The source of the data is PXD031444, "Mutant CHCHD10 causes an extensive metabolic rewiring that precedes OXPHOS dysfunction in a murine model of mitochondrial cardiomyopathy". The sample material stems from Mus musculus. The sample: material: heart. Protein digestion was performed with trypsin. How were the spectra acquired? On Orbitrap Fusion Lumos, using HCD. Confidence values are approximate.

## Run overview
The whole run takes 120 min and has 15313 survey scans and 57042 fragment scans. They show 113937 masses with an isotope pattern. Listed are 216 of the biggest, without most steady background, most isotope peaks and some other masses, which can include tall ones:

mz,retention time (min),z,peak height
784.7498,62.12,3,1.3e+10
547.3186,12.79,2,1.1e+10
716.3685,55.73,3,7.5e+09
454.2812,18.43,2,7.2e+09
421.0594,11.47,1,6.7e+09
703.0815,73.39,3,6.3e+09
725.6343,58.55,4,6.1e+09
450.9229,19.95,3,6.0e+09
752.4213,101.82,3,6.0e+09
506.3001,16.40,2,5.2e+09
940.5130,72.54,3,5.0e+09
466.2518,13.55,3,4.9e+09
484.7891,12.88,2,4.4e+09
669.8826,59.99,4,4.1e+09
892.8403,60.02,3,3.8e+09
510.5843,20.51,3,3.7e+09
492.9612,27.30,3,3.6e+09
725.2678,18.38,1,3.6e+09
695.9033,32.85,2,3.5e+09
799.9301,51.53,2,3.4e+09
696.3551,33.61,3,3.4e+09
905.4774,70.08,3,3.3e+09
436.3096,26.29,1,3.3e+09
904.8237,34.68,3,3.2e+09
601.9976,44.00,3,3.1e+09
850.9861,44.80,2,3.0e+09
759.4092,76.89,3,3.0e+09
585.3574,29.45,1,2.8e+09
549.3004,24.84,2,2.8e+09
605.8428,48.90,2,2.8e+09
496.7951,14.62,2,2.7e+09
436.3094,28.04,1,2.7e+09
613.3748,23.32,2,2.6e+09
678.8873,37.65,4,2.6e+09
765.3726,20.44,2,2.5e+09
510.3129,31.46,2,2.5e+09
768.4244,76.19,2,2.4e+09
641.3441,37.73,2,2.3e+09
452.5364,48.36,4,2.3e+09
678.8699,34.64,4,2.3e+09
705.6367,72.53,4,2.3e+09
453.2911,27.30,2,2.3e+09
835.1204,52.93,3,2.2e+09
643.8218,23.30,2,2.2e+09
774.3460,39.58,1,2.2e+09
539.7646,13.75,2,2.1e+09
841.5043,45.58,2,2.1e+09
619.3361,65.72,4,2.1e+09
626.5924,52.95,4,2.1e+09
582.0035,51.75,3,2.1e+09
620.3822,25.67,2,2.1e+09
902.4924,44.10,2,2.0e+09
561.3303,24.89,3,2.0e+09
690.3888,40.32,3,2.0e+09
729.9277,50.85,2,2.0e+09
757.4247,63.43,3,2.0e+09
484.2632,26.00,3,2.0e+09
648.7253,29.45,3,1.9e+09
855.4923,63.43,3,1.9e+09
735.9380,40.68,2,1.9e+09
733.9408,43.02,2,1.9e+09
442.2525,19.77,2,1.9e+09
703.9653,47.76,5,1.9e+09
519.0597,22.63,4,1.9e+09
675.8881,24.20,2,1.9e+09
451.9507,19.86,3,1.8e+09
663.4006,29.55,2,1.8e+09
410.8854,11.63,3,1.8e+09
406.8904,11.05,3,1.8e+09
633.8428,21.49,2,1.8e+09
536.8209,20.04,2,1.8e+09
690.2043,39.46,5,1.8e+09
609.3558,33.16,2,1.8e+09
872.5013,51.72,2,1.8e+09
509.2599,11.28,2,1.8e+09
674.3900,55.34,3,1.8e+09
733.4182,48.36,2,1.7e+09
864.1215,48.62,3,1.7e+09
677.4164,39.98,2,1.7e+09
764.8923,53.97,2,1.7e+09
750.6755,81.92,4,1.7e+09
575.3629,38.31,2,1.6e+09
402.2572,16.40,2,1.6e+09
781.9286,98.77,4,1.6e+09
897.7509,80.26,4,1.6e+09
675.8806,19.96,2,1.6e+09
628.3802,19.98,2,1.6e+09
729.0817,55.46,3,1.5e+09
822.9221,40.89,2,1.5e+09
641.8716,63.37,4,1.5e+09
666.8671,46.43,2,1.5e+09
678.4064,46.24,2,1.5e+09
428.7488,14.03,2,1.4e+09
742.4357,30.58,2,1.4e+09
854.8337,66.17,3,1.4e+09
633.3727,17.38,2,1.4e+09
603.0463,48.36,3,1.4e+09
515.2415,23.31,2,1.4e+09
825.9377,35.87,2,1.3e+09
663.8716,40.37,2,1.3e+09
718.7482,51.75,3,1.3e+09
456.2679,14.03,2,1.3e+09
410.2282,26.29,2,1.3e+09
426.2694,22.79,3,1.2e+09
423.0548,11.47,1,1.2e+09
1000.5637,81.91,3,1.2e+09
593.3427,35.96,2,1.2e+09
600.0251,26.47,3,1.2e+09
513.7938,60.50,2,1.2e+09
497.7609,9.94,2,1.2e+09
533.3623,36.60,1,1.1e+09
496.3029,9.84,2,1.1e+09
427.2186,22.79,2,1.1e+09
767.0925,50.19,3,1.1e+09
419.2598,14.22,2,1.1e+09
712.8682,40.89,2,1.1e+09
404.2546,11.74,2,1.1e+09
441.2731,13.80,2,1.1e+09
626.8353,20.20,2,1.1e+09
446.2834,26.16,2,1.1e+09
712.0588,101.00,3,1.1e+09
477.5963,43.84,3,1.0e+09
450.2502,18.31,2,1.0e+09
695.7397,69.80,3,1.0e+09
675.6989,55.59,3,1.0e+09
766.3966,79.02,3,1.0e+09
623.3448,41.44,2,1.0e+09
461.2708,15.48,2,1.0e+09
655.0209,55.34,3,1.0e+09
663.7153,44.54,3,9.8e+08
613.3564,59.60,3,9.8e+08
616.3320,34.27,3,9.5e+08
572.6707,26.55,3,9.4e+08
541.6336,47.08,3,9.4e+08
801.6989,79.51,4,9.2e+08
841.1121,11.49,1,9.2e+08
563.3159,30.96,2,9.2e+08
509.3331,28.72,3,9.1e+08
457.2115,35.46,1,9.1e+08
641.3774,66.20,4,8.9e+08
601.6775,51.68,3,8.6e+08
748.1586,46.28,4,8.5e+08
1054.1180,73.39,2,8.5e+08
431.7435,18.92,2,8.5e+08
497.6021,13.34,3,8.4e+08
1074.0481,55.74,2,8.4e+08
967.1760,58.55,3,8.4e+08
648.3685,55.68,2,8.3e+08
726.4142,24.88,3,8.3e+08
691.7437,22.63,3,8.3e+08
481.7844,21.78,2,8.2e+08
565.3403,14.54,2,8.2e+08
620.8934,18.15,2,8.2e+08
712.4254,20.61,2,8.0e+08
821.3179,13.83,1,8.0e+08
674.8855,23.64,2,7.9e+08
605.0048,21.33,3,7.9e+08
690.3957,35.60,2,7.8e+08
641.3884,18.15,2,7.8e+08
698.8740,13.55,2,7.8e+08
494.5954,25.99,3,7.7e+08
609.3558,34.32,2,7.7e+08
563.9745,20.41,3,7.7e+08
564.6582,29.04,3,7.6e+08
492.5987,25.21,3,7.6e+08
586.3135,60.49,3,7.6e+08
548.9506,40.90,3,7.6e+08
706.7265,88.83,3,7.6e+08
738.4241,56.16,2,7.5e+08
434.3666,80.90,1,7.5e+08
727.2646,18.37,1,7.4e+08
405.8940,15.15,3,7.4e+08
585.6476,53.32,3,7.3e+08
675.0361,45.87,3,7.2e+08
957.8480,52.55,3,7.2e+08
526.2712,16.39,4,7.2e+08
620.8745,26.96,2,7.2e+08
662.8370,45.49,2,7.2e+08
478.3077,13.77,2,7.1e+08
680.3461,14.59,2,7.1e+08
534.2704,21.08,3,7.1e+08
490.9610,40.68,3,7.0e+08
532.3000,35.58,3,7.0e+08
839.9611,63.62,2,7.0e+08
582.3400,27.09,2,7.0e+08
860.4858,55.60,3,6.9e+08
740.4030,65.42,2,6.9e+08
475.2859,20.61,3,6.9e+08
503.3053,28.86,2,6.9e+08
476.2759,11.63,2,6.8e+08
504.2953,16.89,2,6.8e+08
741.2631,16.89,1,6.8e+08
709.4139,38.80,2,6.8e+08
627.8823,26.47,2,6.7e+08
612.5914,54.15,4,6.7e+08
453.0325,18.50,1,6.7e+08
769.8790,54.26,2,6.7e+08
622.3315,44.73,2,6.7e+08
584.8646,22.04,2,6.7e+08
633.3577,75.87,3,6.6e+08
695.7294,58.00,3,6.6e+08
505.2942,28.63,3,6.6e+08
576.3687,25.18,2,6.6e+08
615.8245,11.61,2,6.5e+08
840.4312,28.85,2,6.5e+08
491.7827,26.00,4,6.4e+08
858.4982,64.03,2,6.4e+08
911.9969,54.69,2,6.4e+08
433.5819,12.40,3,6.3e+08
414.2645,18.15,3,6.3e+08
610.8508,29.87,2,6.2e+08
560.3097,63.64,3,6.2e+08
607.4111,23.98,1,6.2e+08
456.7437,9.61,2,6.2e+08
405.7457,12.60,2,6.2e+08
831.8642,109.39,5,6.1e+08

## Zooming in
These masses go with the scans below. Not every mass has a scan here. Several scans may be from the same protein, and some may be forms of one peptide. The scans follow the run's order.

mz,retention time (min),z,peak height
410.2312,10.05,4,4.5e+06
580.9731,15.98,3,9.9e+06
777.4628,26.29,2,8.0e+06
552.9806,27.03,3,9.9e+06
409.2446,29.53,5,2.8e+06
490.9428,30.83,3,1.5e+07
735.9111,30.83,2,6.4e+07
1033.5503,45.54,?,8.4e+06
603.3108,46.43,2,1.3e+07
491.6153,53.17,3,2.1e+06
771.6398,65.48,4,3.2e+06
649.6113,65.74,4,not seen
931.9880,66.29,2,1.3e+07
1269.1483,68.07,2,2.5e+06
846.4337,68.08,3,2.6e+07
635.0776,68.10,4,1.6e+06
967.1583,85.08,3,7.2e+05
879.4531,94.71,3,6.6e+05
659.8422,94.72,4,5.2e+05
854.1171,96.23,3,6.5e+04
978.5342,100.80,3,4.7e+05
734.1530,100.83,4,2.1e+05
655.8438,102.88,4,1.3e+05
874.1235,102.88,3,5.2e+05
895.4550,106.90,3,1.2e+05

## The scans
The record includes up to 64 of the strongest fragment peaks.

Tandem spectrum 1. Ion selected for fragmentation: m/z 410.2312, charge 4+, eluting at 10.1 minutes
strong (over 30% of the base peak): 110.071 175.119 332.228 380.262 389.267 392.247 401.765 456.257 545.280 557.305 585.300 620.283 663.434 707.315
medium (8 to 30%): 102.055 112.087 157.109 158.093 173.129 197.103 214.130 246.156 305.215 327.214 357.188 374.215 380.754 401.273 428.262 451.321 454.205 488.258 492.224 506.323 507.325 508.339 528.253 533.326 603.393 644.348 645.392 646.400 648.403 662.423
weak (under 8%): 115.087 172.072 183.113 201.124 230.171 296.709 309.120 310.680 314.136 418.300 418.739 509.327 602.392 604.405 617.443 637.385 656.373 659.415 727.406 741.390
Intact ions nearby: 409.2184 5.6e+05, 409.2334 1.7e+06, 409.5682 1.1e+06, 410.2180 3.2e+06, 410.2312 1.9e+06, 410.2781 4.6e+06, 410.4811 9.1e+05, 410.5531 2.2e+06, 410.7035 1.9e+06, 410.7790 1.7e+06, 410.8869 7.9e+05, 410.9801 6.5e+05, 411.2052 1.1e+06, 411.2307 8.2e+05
Sequences that fit: {"(tmtpro)-IDHGHHEGK(tmtpro)": "99%"}
Source protein: Alkaline phosphatase, tissue-nonspecific isozyme (Alpl, P09242)
Peak assignments:
110.071 → immonium H
456.257 → y5++
508.339 → y2+
533.326 → b2+
305.215 → intact tag
102.055 → immonium E
451.321 → y1+
727.406 → b4+
310.680 → y3-NH3++
637.385 → y3+
418.300 → b1+

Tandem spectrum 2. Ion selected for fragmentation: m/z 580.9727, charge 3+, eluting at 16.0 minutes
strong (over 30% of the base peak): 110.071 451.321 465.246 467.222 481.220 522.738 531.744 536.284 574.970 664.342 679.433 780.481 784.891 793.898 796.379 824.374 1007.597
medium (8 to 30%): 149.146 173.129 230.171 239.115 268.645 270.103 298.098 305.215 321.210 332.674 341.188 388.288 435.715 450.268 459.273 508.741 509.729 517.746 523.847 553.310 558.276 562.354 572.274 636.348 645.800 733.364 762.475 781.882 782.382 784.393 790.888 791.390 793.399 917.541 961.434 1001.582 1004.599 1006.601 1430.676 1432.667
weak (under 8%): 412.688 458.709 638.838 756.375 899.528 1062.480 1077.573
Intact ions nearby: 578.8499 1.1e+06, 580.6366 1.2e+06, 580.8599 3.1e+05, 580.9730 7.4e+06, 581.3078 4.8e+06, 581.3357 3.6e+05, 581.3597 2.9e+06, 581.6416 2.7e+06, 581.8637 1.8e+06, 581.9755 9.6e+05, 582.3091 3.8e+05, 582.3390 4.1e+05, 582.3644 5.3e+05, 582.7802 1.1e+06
Sequences that fit: {"(tmtpro)-C(cam)AQC(cam)HTVEK(tmtpro)": "99%"}
Source protein: Cytochrome c, somatic (Cycs, P62897) (or a close relative)
Peak assignments:
824.374 → b4+
664.342 → b3+
110.071 → immonium H
679.433 → y3+
780.481 → y4+
451.321 → y1+
574.970 → precursor-H2O+++
522.738 → b6-H2O++
467.222 → internal HTVE
531.744 → b6++
481.220 → b5++
536.284 → b2+
465.246 → b1+
796.379 → a4+
450.268 → y5-H2O++
305.215 → intact tag
917.541 → y5+
572.274 → b7-H2O++
645.800 → b8++
562.354 → y2-H2O+
636.348 → a3+
270.103 → internal C(cam)H-CO
298.098 → internal C(cam)H
961.434 → b5+
459.273 → y5++
239.115 → internal HT
762.475 → y4-H2O+
1077.573 → y6+
899.528 → y5-H2O+
638.838 → y8++
1062.480 → b6+

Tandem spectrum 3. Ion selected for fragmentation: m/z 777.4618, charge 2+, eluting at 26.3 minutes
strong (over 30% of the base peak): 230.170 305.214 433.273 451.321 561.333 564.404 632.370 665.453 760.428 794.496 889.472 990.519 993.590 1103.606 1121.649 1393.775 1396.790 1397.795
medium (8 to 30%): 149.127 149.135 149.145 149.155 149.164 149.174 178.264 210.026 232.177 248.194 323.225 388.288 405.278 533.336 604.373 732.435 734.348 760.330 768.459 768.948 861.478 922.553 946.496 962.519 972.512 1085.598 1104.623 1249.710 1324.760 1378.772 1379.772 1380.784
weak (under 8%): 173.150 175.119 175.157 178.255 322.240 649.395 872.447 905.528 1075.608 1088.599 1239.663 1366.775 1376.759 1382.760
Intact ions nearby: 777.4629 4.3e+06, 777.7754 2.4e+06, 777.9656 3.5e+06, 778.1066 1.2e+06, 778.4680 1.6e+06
Sequences that fit: {"(tmtpro)-QQAQETLK(tmtpro)": "99%"}
Source protein: Alkaline phosphatase, tissue-nonspecific isozyme (Alpl, P09242)
Peak assignments:
433.273 → b1+
451.321 → y1+
889.472 → b5+
990.519 → b6+
561.333 → b2+
760.428 → b4+
632.370 → b3+
665.453 → y3+
305.214 → intact tag
993.590 → y6+
794.496 → y4+
1121.649 → y7+
564.404 → y2+
1103.606 → b7+
405.278 → a1+
922.553 → y5+
1085.598 → b7-H2O+
972.512 → b6-H2O+
768.948 → precursor-NH3++
604.373 → a3+
533.336 → a2+
1104.623 → y7-NH3+
861.478 → a5+
962.519 → a6+
768.459 → precursor-H2O++
732.435 → a4+
905.528 → y5-NH3+
872.447 → b5-NH3+
1075.608 → a7+

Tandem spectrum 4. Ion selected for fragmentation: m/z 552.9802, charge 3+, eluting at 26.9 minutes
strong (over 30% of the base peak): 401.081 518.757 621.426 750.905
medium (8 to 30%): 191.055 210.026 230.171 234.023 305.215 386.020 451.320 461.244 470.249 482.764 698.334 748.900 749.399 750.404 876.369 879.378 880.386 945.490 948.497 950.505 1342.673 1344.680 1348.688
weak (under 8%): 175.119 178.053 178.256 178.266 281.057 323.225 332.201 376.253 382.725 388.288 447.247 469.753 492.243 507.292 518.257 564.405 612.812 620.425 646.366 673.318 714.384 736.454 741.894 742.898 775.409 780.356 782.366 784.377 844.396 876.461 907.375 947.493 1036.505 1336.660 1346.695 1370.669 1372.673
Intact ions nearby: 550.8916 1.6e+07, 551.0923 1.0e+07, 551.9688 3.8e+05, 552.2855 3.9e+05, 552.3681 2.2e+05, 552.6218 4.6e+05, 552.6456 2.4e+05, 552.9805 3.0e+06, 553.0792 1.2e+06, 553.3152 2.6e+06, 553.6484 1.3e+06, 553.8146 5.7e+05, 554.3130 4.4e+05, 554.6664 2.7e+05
Sequences that fit: {"(tmtpro)-AMREEN(deam)GLK(tmtpro)": "99%"}
Source protein: Glutamine synthetase (Glul, P15105)
Peak assignments:
518.757 → b6++
621.426 → y3+
451.320 → y1+
305.215 → intact tag
461.244 → b5++
1036.505 → b6+
376.253 → b1+
736.454 → y4+
646.366 → b3-NH3+
775.409 → b4-NH3+
564.405 → y2+
507.292 → b2+
332.201 → b3++

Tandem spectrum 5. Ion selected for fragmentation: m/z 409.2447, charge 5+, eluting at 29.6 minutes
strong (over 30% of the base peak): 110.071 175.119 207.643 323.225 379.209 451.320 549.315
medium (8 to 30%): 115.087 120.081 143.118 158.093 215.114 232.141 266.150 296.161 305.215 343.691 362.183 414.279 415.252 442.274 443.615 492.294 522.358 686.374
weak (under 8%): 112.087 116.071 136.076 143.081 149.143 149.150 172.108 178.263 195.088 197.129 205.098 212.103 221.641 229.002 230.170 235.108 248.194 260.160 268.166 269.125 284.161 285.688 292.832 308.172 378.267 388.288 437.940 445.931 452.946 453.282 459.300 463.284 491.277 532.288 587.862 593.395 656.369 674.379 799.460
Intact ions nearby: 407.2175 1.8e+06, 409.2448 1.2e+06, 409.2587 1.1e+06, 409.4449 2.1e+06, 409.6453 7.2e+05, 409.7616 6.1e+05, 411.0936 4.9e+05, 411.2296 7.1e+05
Sequences that fit: {"(tmtpro)-HK(tmtpro)TGPNLHGLFGR": "99%"}
Source protein: Cytochrome c, somatic (Cycs, P62897)
Peak assignments:
110.071 → immonium H
549.315 → y5+
379.209 → y3+
175.119 → y1+
120.081 → immonium F
305.215 → intact tag
686.374 → y6+
442.274 → b1+
414.279 → a1+
232.141 → y2+
158.093 → y1-NH3+
362.183 → y3-NH3+
492.294 → y4+
215.114 → y2-NH3+
415.252 → b6+++
343.691 → y6++
212.103 → internal PN
195.088 → internal HG
221.641 → b1++
453.282 → b7+++ iso1
452.946 → b7+++
799.460 → y7+
308.172 → internal LHG
112.087 → immonium R-NH3
205.098 → internal FG
532.288 → y5-NH3+
269.125 → internal GPN

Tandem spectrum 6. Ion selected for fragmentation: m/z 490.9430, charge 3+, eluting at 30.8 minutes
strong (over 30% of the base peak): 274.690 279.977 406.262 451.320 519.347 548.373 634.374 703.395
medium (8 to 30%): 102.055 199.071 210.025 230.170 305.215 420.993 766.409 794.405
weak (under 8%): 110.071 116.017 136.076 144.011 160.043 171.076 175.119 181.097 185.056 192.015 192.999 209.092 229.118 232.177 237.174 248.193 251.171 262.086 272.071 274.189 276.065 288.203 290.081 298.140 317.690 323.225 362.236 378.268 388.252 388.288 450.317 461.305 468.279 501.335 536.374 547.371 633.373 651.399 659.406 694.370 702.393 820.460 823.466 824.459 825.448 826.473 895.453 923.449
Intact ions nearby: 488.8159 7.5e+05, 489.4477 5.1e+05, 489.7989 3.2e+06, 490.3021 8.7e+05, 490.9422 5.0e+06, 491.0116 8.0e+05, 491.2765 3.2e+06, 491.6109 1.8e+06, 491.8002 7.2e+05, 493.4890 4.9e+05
Sequences that fit: {"(tmtpro)-TLDC(cam)EPK(tmtpro)": "99%"}
Source protein: Glutamine synthetase (Glul, P15105)
Peak assignments:
548.373 → y2+
634.374 → b3+
451.320 → y1+
274.690 → y2++
406.262 → b1+
519.347 → b2+
102.055 → immonium E
794.405 → b4+
766.409 → a4+
305.215 → intact tag
290.081 → internal C(cam)E
923.449 → b5+
895.453 → a5+
659.406 → y3-H2O+
501.335 → b2-H2O+
276.065 → internal DC(cam)
378.268 → a1+
229.118 → internal LD
272.071 → internal C(cam)E-H2O
262.086 → internal C(cam)E-CO

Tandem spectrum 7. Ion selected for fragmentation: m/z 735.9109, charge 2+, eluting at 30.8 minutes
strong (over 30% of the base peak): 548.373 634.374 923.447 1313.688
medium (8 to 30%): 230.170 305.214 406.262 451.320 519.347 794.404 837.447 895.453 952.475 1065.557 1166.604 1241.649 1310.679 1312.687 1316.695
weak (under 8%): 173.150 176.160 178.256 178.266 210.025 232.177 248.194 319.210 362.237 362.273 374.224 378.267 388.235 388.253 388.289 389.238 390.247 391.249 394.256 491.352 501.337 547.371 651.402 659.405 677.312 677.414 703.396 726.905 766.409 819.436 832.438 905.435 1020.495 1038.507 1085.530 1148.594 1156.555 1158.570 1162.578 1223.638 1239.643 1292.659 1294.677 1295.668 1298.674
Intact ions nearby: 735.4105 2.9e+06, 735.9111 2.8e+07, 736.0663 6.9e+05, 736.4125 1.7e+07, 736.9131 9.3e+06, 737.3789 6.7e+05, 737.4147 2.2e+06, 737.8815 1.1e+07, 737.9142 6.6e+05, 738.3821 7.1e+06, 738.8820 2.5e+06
The same neutral mass as scan 6, in a different charge state and at about the same time. The peaks in common include that scan's b1+, b2+, b3+, b4+, b5+, y1+ and y2+.
Sequences that fit: {"(tmtpro)-TLDC(cam)EPK(tmtpro)": "99%"}
Source protein: Glutamine synthetase (Glul, P15105)
Peak assignments:
548.373 → y2+
923.447 → b5+
634.374 → b3+
837.447 → y4+
406.262 → b1+
895.453 → a5+
794.404 → b4+
305.214 → intact tag
1065.557 → y6+
519.347 → b2+
952.475 → y5+
451.320 → y1+
766.409 → a4+
677.414 → y3+
659.405 → y3-H2O+
726.905 → precursor-H2O++
378.267 → a1+
1020.495 → b6+
491.352 → a2+
905.435 → b5-H2O+
501.337 → b2-H2O+
819.436 → y4-H2O+

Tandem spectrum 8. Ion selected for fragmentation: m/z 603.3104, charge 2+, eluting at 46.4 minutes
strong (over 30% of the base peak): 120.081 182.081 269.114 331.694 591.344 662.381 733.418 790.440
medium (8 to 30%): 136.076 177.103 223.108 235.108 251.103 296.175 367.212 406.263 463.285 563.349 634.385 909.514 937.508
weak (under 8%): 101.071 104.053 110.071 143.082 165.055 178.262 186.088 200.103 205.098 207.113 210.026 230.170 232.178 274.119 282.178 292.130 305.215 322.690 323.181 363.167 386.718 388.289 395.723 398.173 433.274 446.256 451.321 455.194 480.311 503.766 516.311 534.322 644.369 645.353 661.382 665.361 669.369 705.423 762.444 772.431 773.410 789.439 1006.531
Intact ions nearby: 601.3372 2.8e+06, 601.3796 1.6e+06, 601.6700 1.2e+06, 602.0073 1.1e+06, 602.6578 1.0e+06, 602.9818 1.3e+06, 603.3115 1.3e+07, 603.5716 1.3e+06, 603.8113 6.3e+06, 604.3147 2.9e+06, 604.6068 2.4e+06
Sequences that fit: {"(tmtpro)-TGQAAGFSY": "99%"}
Source protein: Cytochrome c, somatic (Cycs, P62897)
Peak assignments:
790.440 → b6+
120.081 → immonium F
591.344 → b3+
662.381 → b4+
269.114 → y2+
733.418 → b5+
182.081 → y1+
909.514 → a7+
136.076 → immonium Y
937.508 → b7+
406.263 → b1+
235.108 → internal FS
177.103 → internal GF-CO
634.385 → a4+
563.349 → a3+
463.285 → b2+
251.103 → y2-H2O+
292.130 → internal GFS
207.113 → internal FS-CO
705.423 → a5+
205.098 → internal GF
305.215 → intact tag
762.444 → a6+
200.103 → internal QA
274.119 → internal GFS-H2O
773.410 → b6-NH3+
1006.531 → b8-H2O+
101.071 → immonium Q
455.194 → y4-H2O+
398.173 → y3-H2O+
645.353 → b4-NH3+
363.167 → internal AGFS
644.369 → b4-H2O+
143.082 → internal AA
186.088 → internal GQ
772.431 → b6-H2O+

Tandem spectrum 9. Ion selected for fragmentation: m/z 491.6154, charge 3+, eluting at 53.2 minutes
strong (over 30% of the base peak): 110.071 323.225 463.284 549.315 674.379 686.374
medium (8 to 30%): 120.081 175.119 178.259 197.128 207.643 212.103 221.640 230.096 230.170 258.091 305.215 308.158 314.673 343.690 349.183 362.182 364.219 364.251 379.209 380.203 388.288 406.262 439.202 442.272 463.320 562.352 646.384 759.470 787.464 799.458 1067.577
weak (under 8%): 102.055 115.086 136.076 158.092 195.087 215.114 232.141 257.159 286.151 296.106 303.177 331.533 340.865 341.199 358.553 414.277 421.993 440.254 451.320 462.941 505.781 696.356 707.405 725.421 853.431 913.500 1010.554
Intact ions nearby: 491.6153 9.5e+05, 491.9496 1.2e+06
Relative to scan 5, this peptide measures about 569.36 Da lighter. Shared peaks include that scan's y1+, y2+, y3+, y5+, y6+, y6++ and y7+.
Sequences that fit: {"(tmtpro)-TGPNLHGLFGR": "99%"}
Source protein: Cytochrome c, somatic (Cycs, P62897)
Peak assignments:
549.315 → y5+
674.379 → b4+
110.071 → immonium H
686.374 → y6+
463.284 → b2+
343.690 → y6++
787.464 → b5+
175.119 → y1+
759.470 → a5+
406.262 → b1+
305.215 → intact tag
1067.577 → y10+
120.081 → immonium F
379.209 → y3+
799.458 → y7+
212.103 → internal PN
646.384 → a4+
362.182 → y3-NH3+
913.500 → y8+
1010.554 → y9+
195.087 → internal HG
232.141 → y2+
505.781 → y9++
158.092 → y1-NH3+
215.114 → y2-NH3+

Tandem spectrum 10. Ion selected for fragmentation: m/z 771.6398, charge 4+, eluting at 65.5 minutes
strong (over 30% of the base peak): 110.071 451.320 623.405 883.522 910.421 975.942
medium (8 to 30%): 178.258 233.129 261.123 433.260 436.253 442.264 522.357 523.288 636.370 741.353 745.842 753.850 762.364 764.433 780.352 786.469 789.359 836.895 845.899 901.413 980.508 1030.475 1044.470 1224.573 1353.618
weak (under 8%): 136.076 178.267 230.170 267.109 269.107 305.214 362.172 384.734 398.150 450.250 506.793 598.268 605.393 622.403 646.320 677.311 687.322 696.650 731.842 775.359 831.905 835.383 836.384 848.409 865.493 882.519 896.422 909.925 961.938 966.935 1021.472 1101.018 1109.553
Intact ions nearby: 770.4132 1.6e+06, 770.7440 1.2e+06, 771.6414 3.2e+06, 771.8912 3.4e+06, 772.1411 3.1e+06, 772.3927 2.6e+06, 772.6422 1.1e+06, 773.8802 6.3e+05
Sequences that fit: {"(tmtpro)-MSLQTDEDEHSIEMHLPYTAK(tmtpro)": "99%"}
Source protein: Protein MEMO1 (Memo1, Q91VH6)
Peak assignments:
910.421 → b13++
883.522 → y5+
110.071 → immonium H
623.405 → y3+
975.942 → b14++
451.320 → y1+
789.359 → b11++
522.357 → y2+
233.129 → internal PY-CO
786.469 → y4+
745.842 → b10++
836.895 → b12-H2O++
780.352 → b11-H2O++
442.264 → y5++
1353.618 → b9+
1044.470 → b15++
1224.573 → b8+
845.899 → b12++
436.253 → b1+
636.370 → b3+
901.413 → b13-H2O++
261.123 → internal PY
433.260 → y5-H2O++
523.288 → b2+
980.508 → b6+
764.433 → b4+
966.935 → b14-H2O++
305.214 → intact tag
136.076 → immonium Y
362.172 → internal PYT
1109.553 → b7+
384.734 → y4-H2O++
696.650 → b15+++
1101.018 → b16++
269.107 → internal MH
267.109 → internal EH
605.393 → y3-H2O+
398.150 → internal EMH

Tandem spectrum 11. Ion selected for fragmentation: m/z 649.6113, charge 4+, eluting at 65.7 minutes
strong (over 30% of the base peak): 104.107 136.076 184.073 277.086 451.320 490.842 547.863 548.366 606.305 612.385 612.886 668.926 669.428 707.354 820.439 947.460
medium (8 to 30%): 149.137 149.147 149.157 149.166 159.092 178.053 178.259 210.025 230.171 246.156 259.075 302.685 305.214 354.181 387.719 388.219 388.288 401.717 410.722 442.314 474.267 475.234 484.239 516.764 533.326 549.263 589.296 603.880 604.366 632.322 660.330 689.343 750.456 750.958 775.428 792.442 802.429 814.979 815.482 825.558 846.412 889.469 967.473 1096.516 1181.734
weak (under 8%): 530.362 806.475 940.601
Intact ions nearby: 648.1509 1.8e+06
Sequences that fit: {"(tmtpro)-GEDTLM(ox)EYLENPK(tmtpro)K(tmtpro)": "99%"}
Source protein: Cytochrome c, somatic (Cycs, P62897)
Peak assignments:
490.842 → y3++
707.354 → b4+
820.439 → b5+
548.366 → y4++ iso1
547.863 → y4++
612.886 → y5++ iso1
451.320 → y1+
669.428 → y6++ iso1
606.305 → b3+
612.385 → y5++
668.926 → y6++
136.076 → immonium Y
689.343 → b4-H2O+
1096.516 → b7+
750.958 → y7++ iso1
305.214 → intact tag
750.456 → y7++
802.429 → b5-H2O+
967.473 → b6+
814.979 → y8++
792.442 → a5+
442.314 → y2++

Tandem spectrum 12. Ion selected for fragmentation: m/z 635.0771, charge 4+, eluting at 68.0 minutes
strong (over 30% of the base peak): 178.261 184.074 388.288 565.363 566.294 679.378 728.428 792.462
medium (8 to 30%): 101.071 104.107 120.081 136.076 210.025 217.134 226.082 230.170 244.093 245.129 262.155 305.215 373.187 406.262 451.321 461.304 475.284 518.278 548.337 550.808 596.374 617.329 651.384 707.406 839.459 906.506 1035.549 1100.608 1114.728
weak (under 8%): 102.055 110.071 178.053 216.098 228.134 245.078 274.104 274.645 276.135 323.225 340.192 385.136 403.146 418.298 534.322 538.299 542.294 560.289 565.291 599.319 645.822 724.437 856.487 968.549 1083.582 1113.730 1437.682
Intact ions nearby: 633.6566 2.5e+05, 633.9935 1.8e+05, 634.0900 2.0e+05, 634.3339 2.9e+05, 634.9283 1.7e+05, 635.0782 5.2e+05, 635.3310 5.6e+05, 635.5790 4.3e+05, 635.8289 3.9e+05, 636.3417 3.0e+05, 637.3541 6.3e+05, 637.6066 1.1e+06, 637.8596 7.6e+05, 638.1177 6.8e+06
Sequences that fit: {"(tmtpro)-TC(cam)LLNETGDEPFQYK(tmtpro)N": "99%"}
Source protein: Glutamine synthetase (Glul, P15105)
Peak assignments:
679.378 → b3+
566.294 → b2+
792.462 → b4+
565.363 → y2+
728.428 → y3+
305.215 → intact tag
136.076 → immonium Y
217.134 → internal PF-CO
373.187 → internal PFQ
651.384 → a3+
120.081 → immonium F
596.374 → internal YK(tmtpro)
906.506 → b5+
245.129 → internal PF
244.093 → internal NE
406.262 → b1+
1035.549 → b6+
1100.608 → y6+
548.337 → y2-NH3+
550.808 → y6++
226.082 → internal NE-H2O
839.459 → y4-NH3+
101.071 → immonium Q
245.078 → internal DE
856.487 → y4+
1083.582 → y6-NH3+
274.104 → internal TGD
216.098 → internal NE-CO
403.146 → internal ETGD
102.055 → immonium E
276.135 → internal FQ
228.134 → internal LN
1437.682 → b10+
542.294 → y6-NH3++
538.299 → a2+
724.437 → internal QYK(tmtpro)
968.549 → internal PFQYK(tmtpro)

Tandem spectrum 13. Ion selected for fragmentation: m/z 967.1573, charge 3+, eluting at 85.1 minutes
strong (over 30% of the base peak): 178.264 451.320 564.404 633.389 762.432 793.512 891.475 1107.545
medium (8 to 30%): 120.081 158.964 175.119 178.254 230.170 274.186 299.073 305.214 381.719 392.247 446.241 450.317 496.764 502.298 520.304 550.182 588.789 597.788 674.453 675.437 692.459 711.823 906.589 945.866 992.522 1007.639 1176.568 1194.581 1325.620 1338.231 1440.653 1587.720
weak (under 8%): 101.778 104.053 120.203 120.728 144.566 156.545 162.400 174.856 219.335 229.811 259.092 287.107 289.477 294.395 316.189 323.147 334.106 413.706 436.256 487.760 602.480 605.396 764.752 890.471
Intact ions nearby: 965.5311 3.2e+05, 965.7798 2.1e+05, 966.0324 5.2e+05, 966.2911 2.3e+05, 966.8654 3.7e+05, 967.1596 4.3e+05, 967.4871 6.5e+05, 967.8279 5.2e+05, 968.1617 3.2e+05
Sequences that fit: {"(tmtpro)-SQIEETDSMDFSSMTLTQIK(tmtpro)": "99%"}
Source protein: Huntingtin-interacting protein 1 (Hip1, Q8VD75)
Peak assignments:
451.320 → y1+
564.404 → y2+
891.475 → b5+
633.389 → b3+
793.512 → y4+
762.432 → b4+
1107.545 → b7+
1440.653 → b10+
520.304 → b2+
120.081 → immonium F
692.459 → y3+
502.298 → b2-H2O+
1007.639 → y6+
305.214 → intact tag
1194.581 → b8+
992.522 → b6+
1325.620 → b9+
675.437 → y3-NH3+
1587.720 → b11+
906.589 → y5+
1176.568 → b8-H2O+
392.247 → b1+
674.453 → y3-H2O+
104.053 → immonium M
334.106 → internal DSM
316.189 → internal TLT
259.092 → internal EE
605.396 → a3+

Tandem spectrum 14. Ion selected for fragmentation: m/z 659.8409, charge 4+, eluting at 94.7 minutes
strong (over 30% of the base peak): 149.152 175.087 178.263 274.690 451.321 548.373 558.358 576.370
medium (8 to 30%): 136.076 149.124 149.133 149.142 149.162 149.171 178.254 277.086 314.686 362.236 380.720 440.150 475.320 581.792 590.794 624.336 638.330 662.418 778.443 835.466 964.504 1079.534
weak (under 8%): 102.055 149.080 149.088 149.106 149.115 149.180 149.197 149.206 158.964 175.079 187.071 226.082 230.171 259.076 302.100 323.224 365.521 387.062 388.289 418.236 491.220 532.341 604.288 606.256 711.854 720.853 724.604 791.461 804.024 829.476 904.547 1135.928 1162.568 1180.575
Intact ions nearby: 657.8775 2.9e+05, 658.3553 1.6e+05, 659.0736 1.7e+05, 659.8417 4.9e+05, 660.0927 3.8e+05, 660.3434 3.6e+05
Sequences that fit: {"(tmtpro)-GITW(ox)GEDTLM(ox)EYLENPK(tmtpro)": "90%"}
Source protein: Cytochrome c, somatic (Cycs, P62897)
Peak assignments:
548.373 → y2+
558.358 → b3-H2O+
274.690 → y2++
576.370 → b3+
451.321 → y1+
475.320 → b2+
778.443 → b4+
136.076 → immonium Y
277.086 → internal M(ox)E
362.236 → b1+
964.504 → b6+
835.466 → b5+
662.418 → y3+
440.150 → internal M(ox)EY
1079.534 → b7+
791.461 → y4+
904.547 → y5+
1180.575 → b8+
1162.568 → b8-H2O+
102.055 → immonium E
187.071 → internal GE
491.220 → internal TLM(ox)E
302.100 → internal GED
259.076 → internal M(ox)E-H2O

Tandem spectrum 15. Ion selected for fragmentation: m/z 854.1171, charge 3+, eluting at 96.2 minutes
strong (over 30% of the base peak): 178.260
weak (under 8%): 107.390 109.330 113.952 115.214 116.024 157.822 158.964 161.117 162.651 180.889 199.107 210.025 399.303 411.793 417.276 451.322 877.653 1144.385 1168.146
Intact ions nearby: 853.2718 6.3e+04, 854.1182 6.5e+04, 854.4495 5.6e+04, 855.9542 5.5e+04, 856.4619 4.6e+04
Sequences that fit: no confident match

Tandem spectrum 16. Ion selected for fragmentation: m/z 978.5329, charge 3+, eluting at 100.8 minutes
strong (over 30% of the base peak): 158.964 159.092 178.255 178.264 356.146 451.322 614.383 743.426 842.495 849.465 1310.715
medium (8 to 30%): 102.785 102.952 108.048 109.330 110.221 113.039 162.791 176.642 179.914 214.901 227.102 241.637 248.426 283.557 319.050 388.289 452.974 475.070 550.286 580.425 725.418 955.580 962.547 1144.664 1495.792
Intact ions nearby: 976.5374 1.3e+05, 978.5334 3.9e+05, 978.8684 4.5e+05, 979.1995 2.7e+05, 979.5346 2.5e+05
Sequences that fit: {"SAEK(tmtpro)EISLWFQPEELVEYK(tmtpro)": "99%"}
Source protein: Nucleoside diphosphate kinase A (Nme1, P15532)
Peak assignments:
743.426 → y3+
159.092 → immonium W
614.383 → y2+
842.495 → y4+
356.146 → internal PEE
1310.715 → y8+
451.322 → y1+
849.465 → b5+
962.547 → b6+
725.418 → y3-H2O+
227.102 → internal PE
955.580 → y5+

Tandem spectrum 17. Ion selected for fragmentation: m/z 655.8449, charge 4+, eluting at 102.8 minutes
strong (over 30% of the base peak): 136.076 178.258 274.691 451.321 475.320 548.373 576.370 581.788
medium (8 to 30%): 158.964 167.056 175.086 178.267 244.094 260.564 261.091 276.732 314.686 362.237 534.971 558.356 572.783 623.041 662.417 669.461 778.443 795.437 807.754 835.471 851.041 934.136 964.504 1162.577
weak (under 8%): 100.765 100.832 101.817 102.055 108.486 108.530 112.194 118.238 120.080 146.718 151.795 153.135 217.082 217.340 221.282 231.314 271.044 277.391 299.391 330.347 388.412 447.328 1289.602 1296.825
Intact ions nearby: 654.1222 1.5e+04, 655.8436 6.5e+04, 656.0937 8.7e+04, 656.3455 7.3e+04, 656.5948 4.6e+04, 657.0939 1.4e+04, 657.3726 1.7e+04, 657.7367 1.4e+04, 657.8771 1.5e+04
Compared with scan 14, this peptide measures about 15.98 Da lighter. The peaks in common include scan 14's b3+, b4+, b5+, b6+, y1+, y2+, y2++ and y3+.
Sequences that fit: {"(tmtpro)-GITW(ox)GEDTLMEYLENPK(tmtpro)": "90%"}
Source protein: Cytochrome c, somatic (Cycs, P62897)
Peak assignments:
548.373 → y2+
576.370 → b3+
475.320 → b2+
136.076 → immonium Y
274.691 → y2++
451.321 → y1+
662.417 → y3+
1162.577 → b8-H2O+
362.237 → b1+
778.443 → b4+
558.356 → b3-H2O+
964.504 → b6+
835.471 → b5+
261.091 → internal ME
244.094 → internal EN
447.328 → a2+
217.082 → internal DT
102.055 → immonium E

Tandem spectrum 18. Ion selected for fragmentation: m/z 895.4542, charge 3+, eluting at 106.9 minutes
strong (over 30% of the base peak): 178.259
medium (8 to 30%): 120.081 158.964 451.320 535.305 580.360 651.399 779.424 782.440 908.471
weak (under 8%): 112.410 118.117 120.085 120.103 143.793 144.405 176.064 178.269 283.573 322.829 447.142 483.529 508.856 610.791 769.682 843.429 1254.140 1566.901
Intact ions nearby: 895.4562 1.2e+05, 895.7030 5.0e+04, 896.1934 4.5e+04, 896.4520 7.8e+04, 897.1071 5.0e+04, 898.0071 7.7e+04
Sequences that fit: {"(tmtpro)-TEPFEENSFLEQFMAEK(tmtpro)": "90%"}
Source protein: Non-homologous end-joining factor 1 (Nhej1, Q3KNJ2)
Peak assignments:
451.320 → y1+
535.305 → b2+
651.399 → y3+
908.471 → b5+
120.081 → immonium F
779.424 → b4+
782.440 → y4+
580.360 → y2+

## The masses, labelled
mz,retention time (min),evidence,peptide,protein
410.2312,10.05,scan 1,(tmtpro)-IDHGHHEGK(tmtpro),Alpl
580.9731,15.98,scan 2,(tmtpro)-C(cam)AQC(cam)HTVEK(tmtpro),Cycs (or a close relative)
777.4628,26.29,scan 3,(tmtpro)-QQAQETLK(tmtpro),Alpl
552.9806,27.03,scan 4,(tmtpro)-AMREEN(deam)GLK(tmtpro),Glul
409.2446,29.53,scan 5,(tmtpro)-HK(tmtpro)TGPNLHGLFGR,Cycs
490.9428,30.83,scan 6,(tmtpro)-TLDC(cam)EPK(tmtpro),Glul
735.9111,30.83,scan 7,(tmtpro)-TLDC(cam)EPK(tmtpro),Glul
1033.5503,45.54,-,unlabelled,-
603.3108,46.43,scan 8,(tmtpro)-TGQAAGFSY,Cycs
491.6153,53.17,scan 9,(tmtpro)-TGPNLHGLFGR,Cycs
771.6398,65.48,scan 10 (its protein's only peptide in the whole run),(tmtpro)-MSLQTDEDEHSIEMHLPYTAK(tmtpro),Memo1 (rests on one peptide)
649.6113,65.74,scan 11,(tmtpro)-GEDTLM(ox)EYLENPK(tmtpro)K(tmtpro),Cycs
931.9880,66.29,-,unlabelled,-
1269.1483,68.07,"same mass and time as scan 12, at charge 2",(tmtpro)-TC(cam)LLNETGDEPFQYK(tmtpro)N,Glul
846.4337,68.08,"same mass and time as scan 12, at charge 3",(tmtpro)-TC(cam)LLNETGDEPFQYK(tmtpro)N,Glul
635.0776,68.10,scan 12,(tmtpro)-TC(cam)LLNETGDEPFQYK(tmtpro)N,Glul
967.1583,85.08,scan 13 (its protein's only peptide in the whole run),(tmtpro)-SQIEETDSMDFSSMTLTQIK(tmtpro),Hip1 (rests on one peptide)
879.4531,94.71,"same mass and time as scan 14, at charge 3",(tmtpro)-GITW(ox)GEDTLM(ox)EYLENPK(tmtpro),Cycs
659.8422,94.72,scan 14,(tmtpro)-GITW(ox)GEDTLM(ox)EYLENPK(tmtpro),Cycs
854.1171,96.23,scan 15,unlabelled,-
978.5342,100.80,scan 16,SAEK(tmtpro)EISLWFQPEELVEYK(tmtpro),Nme1
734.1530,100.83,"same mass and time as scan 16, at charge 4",SAEK(tmtpro)EISLWFQPEELVEYK(tmtpro),Nme1
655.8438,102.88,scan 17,(tmtpro)-GITW(ox)GEDTLMEYLENPK(tmtpro),Cycs
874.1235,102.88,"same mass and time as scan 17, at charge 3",(tmtpro)-GITW(ox)GEDTLMEYLENPK(tmtpro),Cycs
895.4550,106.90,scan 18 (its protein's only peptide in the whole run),(tmtpro)-TEPFEENSFLEQFMAEK(tmtpro),Nhej1 (rests on one peptide)

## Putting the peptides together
- Scans 1 and 3: 2 peptides of Alkaline phosphatase, tissue-nonspecific isozyme (Alpl, P09242). These scans cover residues 31-38 and 336-344 of its 524 residues.
- Scans 2, 5, 8, 9, 11, 14 and 17: 6 peptides of Cytochrome c, somatic (Cycs, P62897). These scans cover residues 15-23, 27-39, 41-49 and 57-74 of its 105 residues. 1 of the peptides could also come from a close relative.
- Scans 4, 6, 7 and 12: 3 peptides of Glutamine synthetase (Glul, P15105). These scans cover residues 46-52, 260-268 and 358-373 of its 373 residues.